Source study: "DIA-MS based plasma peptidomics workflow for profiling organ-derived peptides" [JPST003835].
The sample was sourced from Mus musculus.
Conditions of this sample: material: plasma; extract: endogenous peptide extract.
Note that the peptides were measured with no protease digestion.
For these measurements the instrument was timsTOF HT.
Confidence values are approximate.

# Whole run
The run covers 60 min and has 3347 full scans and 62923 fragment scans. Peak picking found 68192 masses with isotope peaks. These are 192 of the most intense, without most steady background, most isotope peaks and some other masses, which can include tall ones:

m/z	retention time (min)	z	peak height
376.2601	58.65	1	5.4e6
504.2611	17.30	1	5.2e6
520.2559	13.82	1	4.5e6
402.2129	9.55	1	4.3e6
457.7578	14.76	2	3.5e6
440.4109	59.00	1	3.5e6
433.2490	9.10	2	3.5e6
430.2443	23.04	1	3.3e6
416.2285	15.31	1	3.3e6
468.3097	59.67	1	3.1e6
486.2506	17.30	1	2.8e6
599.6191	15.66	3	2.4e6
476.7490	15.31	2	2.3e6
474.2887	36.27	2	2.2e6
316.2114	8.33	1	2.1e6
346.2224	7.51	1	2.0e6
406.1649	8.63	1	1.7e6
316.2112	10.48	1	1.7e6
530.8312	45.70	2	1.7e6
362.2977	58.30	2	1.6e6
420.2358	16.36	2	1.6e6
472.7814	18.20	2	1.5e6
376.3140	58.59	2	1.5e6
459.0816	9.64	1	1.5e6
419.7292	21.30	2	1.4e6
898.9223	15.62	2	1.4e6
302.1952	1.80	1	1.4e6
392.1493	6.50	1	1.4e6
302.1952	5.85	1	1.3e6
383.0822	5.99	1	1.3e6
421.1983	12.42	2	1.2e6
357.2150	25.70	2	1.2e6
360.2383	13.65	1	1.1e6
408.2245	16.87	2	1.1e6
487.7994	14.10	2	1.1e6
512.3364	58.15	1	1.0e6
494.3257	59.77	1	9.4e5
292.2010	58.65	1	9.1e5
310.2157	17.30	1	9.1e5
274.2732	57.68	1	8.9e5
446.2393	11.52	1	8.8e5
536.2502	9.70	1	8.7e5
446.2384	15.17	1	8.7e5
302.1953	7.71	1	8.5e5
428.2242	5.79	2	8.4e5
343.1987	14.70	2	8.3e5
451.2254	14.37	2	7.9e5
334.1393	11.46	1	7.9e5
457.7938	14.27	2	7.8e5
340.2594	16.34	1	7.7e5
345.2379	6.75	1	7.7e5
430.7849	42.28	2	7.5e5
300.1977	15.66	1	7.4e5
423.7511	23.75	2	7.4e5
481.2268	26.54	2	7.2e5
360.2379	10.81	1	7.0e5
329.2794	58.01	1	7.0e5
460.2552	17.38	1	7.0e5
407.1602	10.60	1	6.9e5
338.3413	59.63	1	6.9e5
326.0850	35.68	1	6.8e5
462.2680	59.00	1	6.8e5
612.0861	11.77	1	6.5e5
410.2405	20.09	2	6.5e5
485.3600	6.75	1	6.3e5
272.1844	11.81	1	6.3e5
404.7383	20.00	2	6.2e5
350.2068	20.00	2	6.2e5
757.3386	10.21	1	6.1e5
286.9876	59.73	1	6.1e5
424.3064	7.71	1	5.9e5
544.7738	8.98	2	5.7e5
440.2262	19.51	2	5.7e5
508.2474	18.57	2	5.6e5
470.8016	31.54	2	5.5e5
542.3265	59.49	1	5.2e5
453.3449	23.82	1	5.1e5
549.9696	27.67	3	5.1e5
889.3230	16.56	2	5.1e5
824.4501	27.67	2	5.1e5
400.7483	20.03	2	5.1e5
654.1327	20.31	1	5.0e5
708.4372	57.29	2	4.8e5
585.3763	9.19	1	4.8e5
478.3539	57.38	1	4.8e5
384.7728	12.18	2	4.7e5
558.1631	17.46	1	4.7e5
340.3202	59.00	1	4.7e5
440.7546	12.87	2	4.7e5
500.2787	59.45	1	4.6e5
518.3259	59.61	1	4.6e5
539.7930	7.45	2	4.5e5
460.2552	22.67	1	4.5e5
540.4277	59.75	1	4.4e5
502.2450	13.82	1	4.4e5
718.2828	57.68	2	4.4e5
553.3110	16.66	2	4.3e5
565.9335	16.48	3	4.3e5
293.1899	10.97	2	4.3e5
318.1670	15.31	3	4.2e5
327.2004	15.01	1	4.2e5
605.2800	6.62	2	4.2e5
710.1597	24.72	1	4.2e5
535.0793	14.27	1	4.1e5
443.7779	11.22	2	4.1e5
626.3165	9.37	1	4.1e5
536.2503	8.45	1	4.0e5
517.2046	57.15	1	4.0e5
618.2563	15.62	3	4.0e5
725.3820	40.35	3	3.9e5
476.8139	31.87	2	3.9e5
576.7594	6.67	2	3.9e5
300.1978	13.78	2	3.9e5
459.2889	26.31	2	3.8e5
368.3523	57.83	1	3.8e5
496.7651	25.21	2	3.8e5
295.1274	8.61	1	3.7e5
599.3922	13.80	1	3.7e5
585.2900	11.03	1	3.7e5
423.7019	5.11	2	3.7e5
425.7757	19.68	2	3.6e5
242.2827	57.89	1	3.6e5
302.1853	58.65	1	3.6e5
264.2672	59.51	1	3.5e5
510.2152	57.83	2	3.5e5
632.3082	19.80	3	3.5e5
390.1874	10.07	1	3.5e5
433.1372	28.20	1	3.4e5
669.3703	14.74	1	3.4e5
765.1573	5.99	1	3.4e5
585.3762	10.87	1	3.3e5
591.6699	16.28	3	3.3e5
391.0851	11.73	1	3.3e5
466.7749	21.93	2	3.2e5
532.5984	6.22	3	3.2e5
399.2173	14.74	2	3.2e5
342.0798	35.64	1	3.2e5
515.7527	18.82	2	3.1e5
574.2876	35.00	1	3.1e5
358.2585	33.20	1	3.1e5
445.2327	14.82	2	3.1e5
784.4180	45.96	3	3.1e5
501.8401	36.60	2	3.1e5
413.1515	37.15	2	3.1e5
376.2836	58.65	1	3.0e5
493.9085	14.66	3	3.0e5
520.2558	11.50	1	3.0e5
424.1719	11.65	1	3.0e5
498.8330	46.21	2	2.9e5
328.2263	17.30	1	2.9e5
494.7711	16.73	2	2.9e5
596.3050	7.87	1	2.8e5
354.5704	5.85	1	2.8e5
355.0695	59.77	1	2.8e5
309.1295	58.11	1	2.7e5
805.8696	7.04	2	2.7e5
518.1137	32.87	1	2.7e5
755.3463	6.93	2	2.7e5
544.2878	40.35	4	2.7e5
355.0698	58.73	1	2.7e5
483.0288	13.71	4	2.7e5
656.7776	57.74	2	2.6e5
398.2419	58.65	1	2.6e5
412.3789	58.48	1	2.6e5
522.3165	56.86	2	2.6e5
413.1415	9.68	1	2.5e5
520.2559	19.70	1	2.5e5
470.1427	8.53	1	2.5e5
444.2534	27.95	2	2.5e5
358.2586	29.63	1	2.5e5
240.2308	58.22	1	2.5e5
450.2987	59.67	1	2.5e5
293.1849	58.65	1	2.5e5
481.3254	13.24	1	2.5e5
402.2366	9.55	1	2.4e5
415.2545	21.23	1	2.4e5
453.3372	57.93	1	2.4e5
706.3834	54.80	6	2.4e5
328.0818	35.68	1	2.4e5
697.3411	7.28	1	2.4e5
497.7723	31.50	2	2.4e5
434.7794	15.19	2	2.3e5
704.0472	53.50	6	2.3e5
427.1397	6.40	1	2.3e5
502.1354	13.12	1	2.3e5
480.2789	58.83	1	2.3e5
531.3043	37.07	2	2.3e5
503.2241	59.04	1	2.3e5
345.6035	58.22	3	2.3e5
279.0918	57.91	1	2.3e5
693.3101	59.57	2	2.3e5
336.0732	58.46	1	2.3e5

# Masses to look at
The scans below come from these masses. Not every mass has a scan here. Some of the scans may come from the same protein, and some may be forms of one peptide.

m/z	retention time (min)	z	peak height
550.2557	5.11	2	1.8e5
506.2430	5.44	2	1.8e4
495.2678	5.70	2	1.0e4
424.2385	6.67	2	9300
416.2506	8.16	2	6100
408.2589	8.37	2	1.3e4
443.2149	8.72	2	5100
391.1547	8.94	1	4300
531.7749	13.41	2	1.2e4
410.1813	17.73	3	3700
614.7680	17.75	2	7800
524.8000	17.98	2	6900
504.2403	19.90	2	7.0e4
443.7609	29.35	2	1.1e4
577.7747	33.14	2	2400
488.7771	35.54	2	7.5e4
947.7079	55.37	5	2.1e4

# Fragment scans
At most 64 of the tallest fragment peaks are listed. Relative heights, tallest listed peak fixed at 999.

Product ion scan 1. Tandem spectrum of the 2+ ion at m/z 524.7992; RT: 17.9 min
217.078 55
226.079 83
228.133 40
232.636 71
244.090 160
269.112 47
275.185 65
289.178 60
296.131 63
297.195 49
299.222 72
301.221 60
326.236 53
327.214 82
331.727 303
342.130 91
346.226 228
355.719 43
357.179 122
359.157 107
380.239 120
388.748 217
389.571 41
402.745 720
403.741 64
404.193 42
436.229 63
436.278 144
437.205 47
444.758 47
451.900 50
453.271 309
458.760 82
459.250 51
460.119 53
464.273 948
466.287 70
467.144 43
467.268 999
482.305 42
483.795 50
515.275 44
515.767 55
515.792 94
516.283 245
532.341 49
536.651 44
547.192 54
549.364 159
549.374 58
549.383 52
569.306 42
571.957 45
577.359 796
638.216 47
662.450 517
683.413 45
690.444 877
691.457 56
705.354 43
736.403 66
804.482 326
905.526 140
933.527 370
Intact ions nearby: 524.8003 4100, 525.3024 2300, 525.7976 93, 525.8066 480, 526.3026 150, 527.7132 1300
Putative peptide: RGIHLINEP - 99%
Source protein: Alpha-tocopherol transfer protein (Ttpa, Q8BWP5)
Annotation: 228.133 int. IN | 232.636 b(4)++ | 289.178 b(5)++ | 299.222 a(3) | 327.214 b(3) | 342.130 y(3)-NH3 | 357.179 int. INE | 359.157 y(3) | 402.745 b(7)++ | 436.278 a(4) | 458.760 b(8)-NH3++ | 464.273 b(4) | 467.268 b(8)++ | 515.792 precursor-H2O++ | 516.283 precursor-NH3++ | 549.364 a(5) | 577.359 b(5) | 662.450 a(6) | 690.444 b(6) | 705.354 y(6)-NH3 | 804.482 b(7) | 905.526 a(8) | 933.527 b(8)

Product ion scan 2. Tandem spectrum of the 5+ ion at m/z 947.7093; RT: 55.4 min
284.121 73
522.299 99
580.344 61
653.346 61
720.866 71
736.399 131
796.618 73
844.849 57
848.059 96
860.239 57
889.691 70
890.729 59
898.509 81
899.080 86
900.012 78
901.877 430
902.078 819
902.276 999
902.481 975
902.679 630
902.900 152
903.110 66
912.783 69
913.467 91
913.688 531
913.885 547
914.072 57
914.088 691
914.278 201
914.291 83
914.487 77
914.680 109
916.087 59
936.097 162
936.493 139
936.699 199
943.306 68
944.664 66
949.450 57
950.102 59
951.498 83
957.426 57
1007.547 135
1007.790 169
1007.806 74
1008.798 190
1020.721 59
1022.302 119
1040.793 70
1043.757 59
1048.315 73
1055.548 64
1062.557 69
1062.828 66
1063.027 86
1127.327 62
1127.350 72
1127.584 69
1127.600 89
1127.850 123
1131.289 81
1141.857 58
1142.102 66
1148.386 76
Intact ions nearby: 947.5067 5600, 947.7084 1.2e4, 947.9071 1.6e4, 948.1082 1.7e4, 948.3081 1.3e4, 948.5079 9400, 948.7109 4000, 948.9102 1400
Putative peptide: no confident match

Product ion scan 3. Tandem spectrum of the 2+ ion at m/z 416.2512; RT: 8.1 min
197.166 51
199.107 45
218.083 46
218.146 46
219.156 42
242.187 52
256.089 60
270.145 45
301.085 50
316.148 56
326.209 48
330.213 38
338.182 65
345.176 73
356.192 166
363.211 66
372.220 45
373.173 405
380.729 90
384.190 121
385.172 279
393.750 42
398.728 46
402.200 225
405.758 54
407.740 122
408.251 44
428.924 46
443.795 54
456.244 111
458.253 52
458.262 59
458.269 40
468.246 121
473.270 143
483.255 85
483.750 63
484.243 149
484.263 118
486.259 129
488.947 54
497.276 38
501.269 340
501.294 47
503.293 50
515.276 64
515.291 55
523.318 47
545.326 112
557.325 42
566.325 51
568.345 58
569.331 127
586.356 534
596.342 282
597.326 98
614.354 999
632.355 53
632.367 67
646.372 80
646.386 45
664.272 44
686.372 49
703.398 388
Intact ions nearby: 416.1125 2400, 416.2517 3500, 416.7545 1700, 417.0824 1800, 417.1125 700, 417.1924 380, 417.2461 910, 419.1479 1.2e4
Putative peptide: KGTDVLKA - 99%
Source protein: 2-Hydroxyacid oxidase 1 (Hao1, Q9WU19)
Annotation: 218.146 y(2) | 242.187 int. LK | 270.145 b(3)-NH3 | 316.148 int. TDV | 363.211 b(7)-NH3++ | 373.173 int. GTDV | 384.190 b(4)-H2O | 385.172 b(4)-NH3 | 402.200 b(4) | 407.740 precursor-NH3++ | 473.270 a(5) | 483.255 b(5)-H2O | 484.243 b(5)-NH3 | 501.269 b(5) | 545.326 y(5) | 586.356 a(6) | 596.342 b(6)-H2O | 597.326 b(6)-NH3 | 614.354 b(6) | 646.372 y(6) | 686.372 y(7)-NH3 | 703.398 y(7)

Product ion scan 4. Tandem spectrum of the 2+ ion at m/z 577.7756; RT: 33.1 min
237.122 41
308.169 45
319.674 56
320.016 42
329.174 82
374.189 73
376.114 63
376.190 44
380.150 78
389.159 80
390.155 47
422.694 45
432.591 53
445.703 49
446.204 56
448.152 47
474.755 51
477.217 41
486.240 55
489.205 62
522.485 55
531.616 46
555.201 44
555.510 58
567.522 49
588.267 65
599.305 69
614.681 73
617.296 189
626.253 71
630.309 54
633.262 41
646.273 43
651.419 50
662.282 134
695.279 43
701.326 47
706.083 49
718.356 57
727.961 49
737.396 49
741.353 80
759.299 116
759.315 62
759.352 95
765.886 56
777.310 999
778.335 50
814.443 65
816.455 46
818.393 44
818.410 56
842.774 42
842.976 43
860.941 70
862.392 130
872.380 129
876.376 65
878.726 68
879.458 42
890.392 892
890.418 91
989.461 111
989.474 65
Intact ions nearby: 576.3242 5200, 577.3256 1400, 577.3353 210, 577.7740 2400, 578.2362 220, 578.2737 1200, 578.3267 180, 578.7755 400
Putative peptide: DGTKEMDIVF - 90%
Source protein: Serine protease inhibitor A3K (Serpina3k, P07759)
Annotation: 380.150 b(7)-H2O++ | 389.159 b(7)++ | 445.703 b(8)++ | 489.205 int. EMDI | 662.282 b(6) | 759.299 b(7)-H2O | 777.310 b(7) | 872.380 b(8)-H2O | 890.392 b(8) | 989.461 b(9)

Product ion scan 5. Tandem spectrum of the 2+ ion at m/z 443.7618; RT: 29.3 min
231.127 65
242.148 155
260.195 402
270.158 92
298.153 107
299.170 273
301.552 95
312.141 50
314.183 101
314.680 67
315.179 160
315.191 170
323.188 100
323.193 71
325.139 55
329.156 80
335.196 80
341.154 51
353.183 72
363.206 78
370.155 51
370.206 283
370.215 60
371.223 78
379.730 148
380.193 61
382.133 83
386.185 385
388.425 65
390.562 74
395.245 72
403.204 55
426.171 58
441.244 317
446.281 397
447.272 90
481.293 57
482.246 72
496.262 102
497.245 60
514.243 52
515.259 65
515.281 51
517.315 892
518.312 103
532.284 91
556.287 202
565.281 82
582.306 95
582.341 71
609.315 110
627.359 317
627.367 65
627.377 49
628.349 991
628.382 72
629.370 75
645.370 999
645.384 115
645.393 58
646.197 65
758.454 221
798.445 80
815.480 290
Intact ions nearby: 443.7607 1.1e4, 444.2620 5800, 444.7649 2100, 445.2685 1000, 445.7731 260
Putative peptide: AGIQAWKL - 99%
Source protein: Large ribosomal subunit protein mL52 (Mrpl52, Q9D0Y8)
Annotation: 242.148 b(3) | 260.195 y(2) | 299.170 int. GIQ | 314.680 y(5)-NH3++ | 315.179 int. WK | 323.188 y(5)++ | 353.183 b(4)-NH3 | 370.206 b(4) | 371.223 y(6)-NH3++ | 379.730 y(6)++ | 441.244 b(5) | 446.281 y(3) | 517.315 y(4) | 609.315 b(6)-H2O | 628.349 y(5)-NH3 | 645.370 y(5) | 758.454 y(6) | 798.445 y(7)-NH3 | 815.480 y(7)

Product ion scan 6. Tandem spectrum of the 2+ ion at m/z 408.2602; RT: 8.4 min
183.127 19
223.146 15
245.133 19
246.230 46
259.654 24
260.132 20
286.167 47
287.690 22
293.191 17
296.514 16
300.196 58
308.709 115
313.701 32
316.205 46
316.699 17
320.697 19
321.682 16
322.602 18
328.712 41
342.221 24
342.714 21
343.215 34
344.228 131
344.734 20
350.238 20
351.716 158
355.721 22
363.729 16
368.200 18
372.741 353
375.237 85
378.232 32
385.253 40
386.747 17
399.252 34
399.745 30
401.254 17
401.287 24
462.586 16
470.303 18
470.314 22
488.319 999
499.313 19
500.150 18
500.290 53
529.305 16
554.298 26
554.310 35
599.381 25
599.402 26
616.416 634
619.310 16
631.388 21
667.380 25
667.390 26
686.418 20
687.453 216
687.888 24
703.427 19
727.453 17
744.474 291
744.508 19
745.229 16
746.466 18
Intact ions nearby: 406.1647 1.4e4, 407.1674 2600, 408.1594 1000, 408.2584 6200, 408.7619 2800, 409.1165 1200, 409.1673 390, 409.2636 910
Putative peptide: AGAKSRLL - 99%
Source protein: Ceramide synthase 2 (Cers2, Q924Z4)
Annotation: 286.167 b(6)++ | 300.196 y(5)-NH3++ | 308.709 y(5)++ | 342.714 b(7)++ | 344.228 y(6)++ | 372.741 y(7)++ | 399.252 precursor-H2O++ | 399.745 precursor-NH3++ | 401.287 y(3) | 470.314 y(4)-H2O | 488.319 y(4) | 554.310 b(6)-NH3 | 599.381 y(5)-NH3 | 616.416 y(5) | 667.390 b(7)-NH3 | 687.453 y(6) | 727.453 y(7)-NH3 | 744.474 y(7)

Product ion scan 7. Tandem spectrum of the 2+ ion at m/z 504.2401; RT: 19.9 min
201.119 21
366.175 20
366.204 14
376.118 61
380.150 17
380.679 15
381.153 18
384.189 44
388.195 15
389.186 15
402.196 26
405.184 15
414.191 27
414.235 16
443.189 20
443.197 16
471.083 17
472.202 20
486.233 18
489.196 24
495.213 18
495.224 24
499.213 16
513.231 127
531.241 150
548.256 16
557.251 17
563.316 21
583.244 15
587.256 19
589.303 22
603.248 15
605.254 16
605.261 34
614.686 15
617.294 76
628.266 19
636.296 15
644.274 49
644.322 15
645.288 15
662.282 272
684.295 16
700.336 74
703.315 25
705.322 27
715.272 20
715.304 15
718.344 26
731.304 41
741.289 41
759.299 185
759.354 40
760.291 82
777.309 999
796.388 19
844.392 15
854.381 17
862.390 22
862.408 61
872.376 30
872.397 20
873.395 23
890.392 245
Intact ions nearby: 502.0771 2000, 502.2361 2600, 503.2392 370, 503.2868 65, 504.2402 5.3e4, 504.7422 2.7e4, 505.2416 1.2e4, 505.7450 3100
Relative to scan 4, this peptide measures about 147.07 Da lighter. The peaks in common include scan 4's b(6), b(7) and b(8).
Putative peptide: DGTKEMDIV - 95%
Source protein: Serine protease inhibitor A3K (Serpina3k, P07759)
Annotation: 376.118 int. EMD | 380.150 b(7)-H2O++ | 384.189 b(4)-H2O | 389.186 int. KEM | 402.196 b(4) | 513.231 b(5)-H2O | 531.241 b(5) | 644.274 b(6)-H2O | 662.282 b(6) | 759.299 b(7)-H2O | 777.309 b(7) | 872.376 b(8)-H2O | 890.392 b(8)

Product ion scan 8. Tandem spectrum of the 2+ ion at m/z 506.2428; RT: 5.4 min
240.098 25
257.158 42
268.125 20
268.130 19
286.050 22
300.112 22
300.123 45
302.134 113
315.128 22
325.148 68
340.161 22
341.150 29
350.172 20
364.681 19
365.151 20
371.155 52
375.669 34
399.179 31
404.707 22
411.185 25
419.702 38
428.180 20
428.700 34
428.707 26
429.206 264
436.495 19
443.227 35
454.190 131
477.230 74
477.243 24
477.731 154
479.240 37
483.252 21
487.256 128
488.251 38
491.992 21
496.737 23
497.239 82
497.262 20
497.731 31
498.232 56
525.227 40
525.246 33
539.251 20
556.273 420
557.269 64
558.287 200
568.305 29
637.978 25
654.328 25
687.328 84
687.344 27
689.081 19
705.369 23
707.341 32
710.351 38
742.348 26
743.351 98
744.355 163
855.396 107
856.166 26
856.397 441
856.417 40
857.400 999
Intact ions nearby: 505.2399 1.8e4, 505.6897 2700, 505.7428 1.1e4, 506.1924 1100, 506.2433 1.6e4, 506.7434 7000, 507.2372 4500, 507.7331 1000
Putative peptide: not identified

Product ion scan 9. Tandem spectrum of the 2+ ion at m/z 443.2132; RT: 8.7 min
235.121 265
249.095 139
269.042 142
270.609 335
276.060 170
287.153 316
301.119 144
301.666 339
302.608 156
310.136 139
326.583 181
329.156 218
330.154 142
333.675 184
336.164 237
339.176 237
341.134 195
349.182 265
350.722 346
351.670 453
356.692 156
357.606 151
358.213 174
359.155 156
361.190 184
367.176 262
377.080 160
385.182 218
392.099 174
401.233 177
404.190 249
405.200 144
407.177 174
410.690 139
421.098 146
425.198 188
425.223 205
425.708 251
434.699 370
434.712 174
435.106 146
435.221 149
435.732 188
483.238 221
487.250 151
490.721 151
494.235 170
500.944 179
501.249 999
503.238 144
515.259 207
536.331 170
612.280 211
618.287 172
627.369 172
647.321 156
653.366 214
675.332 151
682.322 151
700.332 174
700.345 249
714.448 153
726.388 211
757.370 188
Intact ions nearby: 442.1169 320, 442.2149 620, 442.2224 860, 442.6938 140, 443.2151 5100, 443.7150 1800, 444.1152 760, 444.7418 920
Putative peptide: QGAQPHTF - 95%
Source protein: GON-4-like protein (Gon4l, Q9DB00)
Annotation: 351.670 b(7)-H2O++ | 367.176 b(4)-H2O | 385.182 b(4) | 404.190 y(3) | 434.699 precursor-NH3++ | 483.238 y(4)-H2O | 501.249 y(4) | 612.280 y(5)-NH3 | 682.322 y(6)-H2O | 700.345 y(6) | 757.370 y(7)

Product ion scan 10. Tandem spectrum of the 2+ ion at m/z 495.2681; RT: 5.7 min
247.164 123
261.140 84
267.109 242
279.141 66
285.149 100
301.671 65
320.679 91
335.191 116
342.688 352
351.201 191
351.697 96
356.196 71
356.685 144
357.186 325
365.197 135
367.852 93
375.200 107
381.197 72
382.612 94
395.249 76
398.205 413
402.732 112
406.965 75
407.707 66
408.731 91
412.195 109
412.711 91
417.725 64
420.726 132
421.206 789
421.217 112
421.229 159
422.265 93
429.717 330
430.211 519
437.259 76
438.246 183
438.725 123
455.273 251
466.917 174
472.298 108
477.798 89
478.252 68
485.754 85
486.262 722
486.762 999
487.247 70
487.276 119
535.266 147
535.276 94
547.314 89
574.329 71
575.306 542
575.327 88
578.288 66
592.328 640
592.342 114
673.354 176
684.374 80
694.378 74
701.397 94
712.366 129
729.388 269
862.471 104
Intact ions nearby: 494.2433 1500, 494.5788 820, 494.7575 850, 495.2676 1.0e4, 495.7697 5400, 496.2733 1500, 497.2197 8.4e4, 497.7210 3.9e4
Putative peptide: QGLRHHEI - 98%
Source protein: Leucine-rich repeat-containing protein 59 (Lrrc59, Q922Q8)
Annotation: 261.140 y(2) | 267.109 int. HE | 356.196 b(6)-H2O++ | 356.685 b(6)-NH3++ | 365.197 b(6)++ | 398.205 y(3) | 402.732 y(6)++ | 421.206 b(7)-NH3++ | 429.717 b(7)++ | 437.259 b(4)-H2O | 438.246 b(4)-NH3 | 455.273 b(4) | 486.262 precursor-H2O++ | 486.762 precursor-NH3++ | 535.266 y(4) | 574.329 b(5)-H2O | 575.306 b(5)-NH3 | 592.328 b(5) | 673.354 y(5)-H2O | 701.397 a(6) | 712.366 b(6)-NH3 | 729.388 b(6)

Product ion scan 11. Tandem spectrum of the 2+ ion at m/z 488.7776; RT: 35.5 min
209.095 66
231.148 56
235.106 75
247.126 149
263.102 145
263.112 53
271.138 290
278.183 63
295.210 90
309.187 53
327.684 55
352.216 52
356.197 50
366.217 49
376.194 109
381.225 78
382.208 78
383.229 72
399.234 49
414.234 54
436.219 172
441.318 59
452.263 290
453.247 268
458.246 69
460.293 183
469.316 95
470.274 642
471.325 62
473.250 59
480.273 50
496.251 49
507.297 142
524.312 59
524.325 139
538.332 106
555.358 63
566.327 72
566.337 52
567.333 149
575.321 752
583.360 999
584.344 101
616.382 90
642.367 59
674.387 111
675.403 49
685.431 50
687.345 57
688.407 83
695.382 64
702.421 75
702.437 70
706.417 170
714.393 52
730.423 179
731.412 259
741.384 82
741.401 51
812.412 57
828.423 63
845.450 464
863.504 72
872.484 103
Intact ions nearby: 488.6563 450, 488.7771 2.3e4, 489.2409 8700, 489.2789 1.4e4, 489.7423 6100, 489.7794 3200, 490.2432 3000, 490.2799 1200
Putative peptide: NGVKAIFDL - 99%
Source protein: Alpha-tocopherol transfer protein (Ttpa, Q8BWP5)
Annotation: 235.106 int. FD-CO | 247.126 y(2) | 263.102 int. FD | 271.138 b(3) | 376.194 y(3)-H2O | 381.225 b(4)-H2O | 382.208 b(4)-NH3 | 399.234 b(4) | 452.263 b(5)-H2O | 453.247 b(5)-NH3 | 460.293 int. KAIF | 470.274 b(5) | 480.273 precursor-NH3++ | 555.358 a(6) | 566.327 b(6)-NH3 | 583.360 b(6) | 688.407 y(6)-H2O | 706.417 y(6) | 730.423 b(7) | 828.423 b(8)-NH3 | 845.450 b(8)

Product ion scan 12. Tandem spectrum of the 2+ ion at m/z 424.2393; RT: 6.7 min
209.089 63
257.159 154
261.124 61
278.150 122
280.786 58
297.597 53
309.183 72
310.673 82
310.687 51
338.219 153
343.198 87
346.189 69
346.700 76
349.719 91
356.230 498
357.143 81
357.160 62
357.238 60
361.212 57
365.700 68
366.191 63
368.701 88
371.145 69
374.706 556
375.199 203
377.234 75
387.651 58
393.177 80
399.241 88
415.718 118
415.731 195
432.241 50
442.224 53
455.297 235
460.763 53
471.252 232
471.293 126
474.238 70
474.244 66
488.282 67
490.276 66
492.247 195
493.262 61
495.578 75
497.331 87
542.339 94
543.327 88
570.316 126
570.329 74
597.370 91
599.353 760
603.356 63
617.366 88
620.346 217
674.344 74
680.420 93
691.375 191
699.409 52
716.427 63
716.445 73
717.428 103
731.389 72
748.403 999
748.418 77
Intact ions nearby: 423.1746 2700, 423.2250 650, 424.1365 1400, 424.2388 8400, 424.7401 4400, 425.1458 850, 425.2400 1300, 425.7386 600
Putative peptide: VGAKVDKM - 99%
Source protein: All-trans-retinol dehydrogenase [NAD(+)] ADH4 (Adh4, Q9QYY9)
Annotation: 257.159 int. GAK | 261.124 y(2)-NH3 | 278.150 y(2) | 310.673 y(5)++ | 338.219 b(4)-H2O | 343.198 int. KVD | 346.189 y(6)++ | 349.719 b(7)++ | 356.230 b(4) | 365.700 y(7)-H2O++ | 366.191 y(7)-NH3++ | 374.706 y(7)++ | 393.177 y(3) | 415.731 precursor-NH3++ | 455.297 b(5) | 471.293 int. KVDK | 474.238 y(4)-H2O | 492.247 y(4) | 570.329 b(6) | 620.346 y(5) | 674.344 y(6)-NH3 | 680.420 b(7)-H2O | 691.375 y(6) | 731.389 y(7)-NH3 | 748.403 y(7)

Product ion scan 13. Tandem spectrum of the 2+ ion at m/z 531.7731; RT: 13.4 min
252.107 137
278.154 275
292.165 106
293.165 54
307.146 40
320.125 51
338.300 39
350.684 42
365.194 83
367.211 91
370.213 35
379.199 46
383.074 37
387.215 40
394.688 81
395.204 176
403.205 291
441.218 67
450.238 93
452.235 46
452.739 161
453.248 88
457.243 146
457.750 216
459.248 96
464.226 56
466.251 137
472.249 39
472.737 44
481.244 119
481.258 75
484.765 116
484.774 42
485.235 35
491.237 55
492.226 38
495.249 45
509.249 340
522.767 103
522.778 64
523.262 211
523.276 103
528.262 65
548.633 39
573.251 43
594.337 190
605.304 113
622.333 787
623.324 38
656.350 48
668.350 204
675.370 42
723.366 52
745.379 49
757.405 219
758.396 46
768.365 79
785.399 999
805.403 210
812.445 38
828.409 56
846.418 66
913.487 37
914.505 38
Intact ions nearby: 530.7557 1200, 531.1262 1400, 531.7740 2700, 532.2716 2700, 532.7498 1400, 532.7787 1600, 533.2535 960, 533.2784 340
Putative peptide: TGVHNLYKM - 99%
Source protein: Adenosylhomocysteinase (Ahcy, P50247)
Annotation: 252.107 int. HN | 278.154 y(2) | 292.165 int. YK | 365.194 int. HNL | 367.211 a(4) | 394.688 y(6)-NH3++ | 395.204 b(4) | 403.205 y(6)++ | 441.218 y(3) | 452.739 y(7)++ | 457.243 b(8)++ | 472.737 y(8)-NH3++ | 481.244 y(8)++ | 491.237 b(5)-H2O | 492.226 b(5)-NH3 | 509.249 b(5) | 522.767 precursor-H2O++ | 523.262 precursor-NH3++ | 594.337 a(6) | 605.304 b(6)-NH3 | 622.333 b(6) | 668.350 y(5) | 757.405 a(7) | 768.365 b(7)-NH3 | 785.399 b(7) | 805.403 y(6) | 913.487 b(8)

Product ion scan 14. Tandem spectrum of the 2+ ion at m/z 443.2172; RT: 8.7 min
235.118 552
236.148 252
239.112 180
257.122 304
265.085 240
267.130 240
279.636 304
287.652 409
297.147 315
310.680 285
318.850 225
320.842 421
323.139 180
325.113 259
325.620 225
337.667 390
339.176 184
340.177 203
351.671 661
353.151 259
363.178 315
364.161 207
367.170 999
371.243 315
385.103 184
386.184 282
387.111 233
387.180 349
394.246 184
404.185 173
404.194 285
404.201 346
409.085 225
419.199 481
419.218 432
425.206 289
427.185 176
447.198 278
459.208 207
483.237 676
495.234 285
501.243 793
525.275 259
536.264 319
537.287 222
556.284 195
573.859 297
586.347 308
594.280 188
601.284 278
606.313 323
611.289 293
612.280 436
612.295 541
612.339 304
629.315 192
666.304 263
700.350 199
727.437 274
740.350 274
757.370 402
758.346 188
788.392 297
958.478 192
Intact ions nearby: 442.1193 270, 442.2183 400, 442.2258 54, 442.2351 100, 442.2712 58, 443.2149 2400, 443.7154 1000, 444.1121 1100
The same precursor as scan 9 and at about the same time. The peaks in common include that scan's y(3), y(4), y(6) and y(7).
Putative peptide: QGAQPHTF - 99%
Source protein: GON-4-like protein (Gon4l, Q9DB00)
Annotation: 239.112 b(3)-H2O | 257.122 b(3) | 267.130 y(2) | 351.671 b(7)-H2O++ | 363.178 int. QPH | 367.170 b(4)-H2O | 386.184 y(3)-H2O | 404.194 y(3) | 483.237 y(4)-H2O | 501.243 y(4) | 601.284 b(6)-H2O | 611.289 y(5)-H2O | 612.280 y(5)-NH3 | 629.315 y(5) | 700.350 y(6) | 740.350 y(7)-NH3 | 757.370 y(7)

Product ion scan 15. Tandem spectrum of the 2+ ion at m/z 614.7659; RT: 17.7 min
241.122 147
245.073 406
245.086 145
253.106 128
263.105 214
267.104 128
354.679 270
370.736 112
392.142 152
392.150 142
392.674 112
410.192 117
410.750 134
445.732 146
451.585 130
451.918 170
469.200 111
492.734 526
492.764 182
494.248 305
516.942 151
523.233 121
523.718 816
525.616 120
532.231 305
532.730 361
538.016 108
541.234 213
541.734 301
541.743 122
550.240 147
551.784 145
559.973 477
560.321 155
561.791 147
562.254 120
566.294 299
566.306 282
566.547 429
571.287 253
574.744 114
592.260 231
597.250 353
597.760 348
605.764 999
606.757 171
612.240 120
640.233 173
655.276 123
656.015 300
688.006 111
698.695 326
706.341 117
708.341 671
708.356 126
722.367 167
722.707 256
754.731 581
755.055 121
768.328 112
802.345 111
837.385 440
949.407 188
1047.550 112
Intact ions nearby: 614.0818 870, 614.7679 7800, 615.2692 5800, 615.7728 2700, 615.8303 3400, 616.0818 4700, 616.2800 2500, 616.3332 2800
Putative peptide: EDFEHKYNF - 99%
Source protein: Protein KRI1 homolog (Kri1, Q8VDQ9)
Annotation: 245.073 b(2) | 263.105 y(2)-NH3 | 354.679 y(5)++ | 392.142 b(3) | 410.192 y(6)-H2O++ | 492.734 y(7)++ | 523.718 b(8)-NH3++ | 532.231 b(8)++ | 532.730 b(8)++ M+1 | 541.234 y(8)-H2O++ | 541.734 y(8)-NH3++ | 550.240 y(8)++ | 571.287 y(4) | 605.764 precursor-H2O++ | 640.233 b(5)-H2O | 708.341 y(5) | 768.328 b(6)-H2O | 837.385 y(6) | 949.407 b(7)

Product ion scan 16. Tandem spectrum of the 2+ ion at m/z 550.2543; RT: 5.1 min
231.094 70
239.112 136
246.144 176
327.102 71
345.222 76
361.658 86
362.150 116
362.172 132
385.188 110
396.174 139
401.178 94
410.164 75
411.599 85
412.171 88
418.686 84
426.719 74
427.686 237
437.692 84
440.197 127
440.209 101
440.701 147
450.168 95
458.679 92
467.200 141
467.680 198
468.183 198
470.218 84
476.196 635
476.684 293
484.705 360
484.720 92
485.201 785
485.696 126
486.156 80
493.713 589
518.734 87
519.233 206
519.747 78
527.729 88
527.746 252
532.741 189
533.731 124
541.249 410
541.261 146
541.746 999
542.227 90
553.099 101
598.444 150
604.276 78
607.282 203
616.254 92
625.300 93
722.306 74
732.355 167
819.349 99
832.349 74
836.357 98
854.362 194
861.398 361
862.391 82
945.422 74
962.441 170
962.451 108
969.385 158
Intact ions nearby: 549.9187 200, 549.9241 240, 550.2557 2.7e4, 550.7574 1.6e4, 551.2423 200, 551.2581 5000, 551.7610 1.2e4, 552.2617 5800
Putative peptide: HTEKENDNL - 99%
Source protein: Scavenger receptor cysteine-rich type 1 protein M130 (Cd163, Q2VLH6)
Annotation: 239.112 b(2) | 246.144 y(2) | 361.658 b(6)-NH3++ | 418.686 b(7)-H2O++ | 427.686 b(7)++ | 476.196 b(8)-NH3++ | 484.705 b(8)++ | 541.249 precursor-H2O++ | 541.746 precursor-NH3++ | 607.282 b(5)-H2O | 625.300 b(5) | 722.306 b(6)-NH3 | 732.355 y(6) | 836.357 b(7)-H2O | 854.362 b(7) | 861.398 y(7) | 945.422 y(8)-NH3 | 962.441 y(8)

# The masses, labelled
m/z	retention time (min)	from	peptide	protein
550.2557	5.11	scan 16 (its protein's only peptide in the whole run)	HTEKENDNL	Cd163 (rests on one peptide)
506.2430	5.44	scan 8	no label	-
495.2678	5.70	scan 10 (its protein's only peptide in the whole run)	QGLRHHEI	Lrrc59 (rests on one peptide)
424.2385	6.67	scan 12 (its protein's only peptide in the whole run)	VGAKVDKM	Adh4 (rests on one peptide)
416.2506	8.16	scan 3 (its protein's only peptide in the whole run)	KGTDVLKA	Hao1 (rests on one peptide)
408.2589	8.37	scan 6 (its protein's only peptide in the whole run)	AGAKSRLL	Cers2 (rests on one peptide)
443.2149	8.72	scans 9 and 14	QGAQPHTF	Gon4l
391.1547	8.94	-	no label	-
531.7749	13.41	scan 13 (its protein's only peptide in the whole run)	TGVHNLYKM	Ahcy (rests on one peptide)
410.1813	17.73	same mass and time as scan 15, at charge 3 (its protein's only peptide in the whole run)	EDFEHKYNF	Kri1 (rests on one peptide)
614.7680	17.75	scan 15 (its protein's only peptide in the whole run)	EDFEHKYNF	Kri1 (rests on one peptide)
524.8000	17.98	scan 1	RGIHLINEP	Ttpa
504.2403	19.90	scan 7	DGTKEMDIV	Serpina3k
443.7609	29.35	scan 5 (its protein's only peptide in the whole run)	AGIQAWKL	Mrpl52 (rests on one peptide)
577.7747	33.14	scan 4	DGTKEMDIVF	Serpina3k
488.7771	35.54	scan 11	NGVKAIFDL	Ttpa
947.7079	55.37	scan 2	no label	-

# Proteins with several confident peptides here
- Scans 1 and 11: 2 peptides of Alpha-tocopherol transfer protein (Ttpa, Q8BWP5). These scans cover residues 152-160 and 192-200 of its 278 residues.
- Scans 4 and 7: 2 peptides of Serine protease inhibitor A3K (Serpina3k, P07759). These scans cover residues 24-33 of its 418 residues.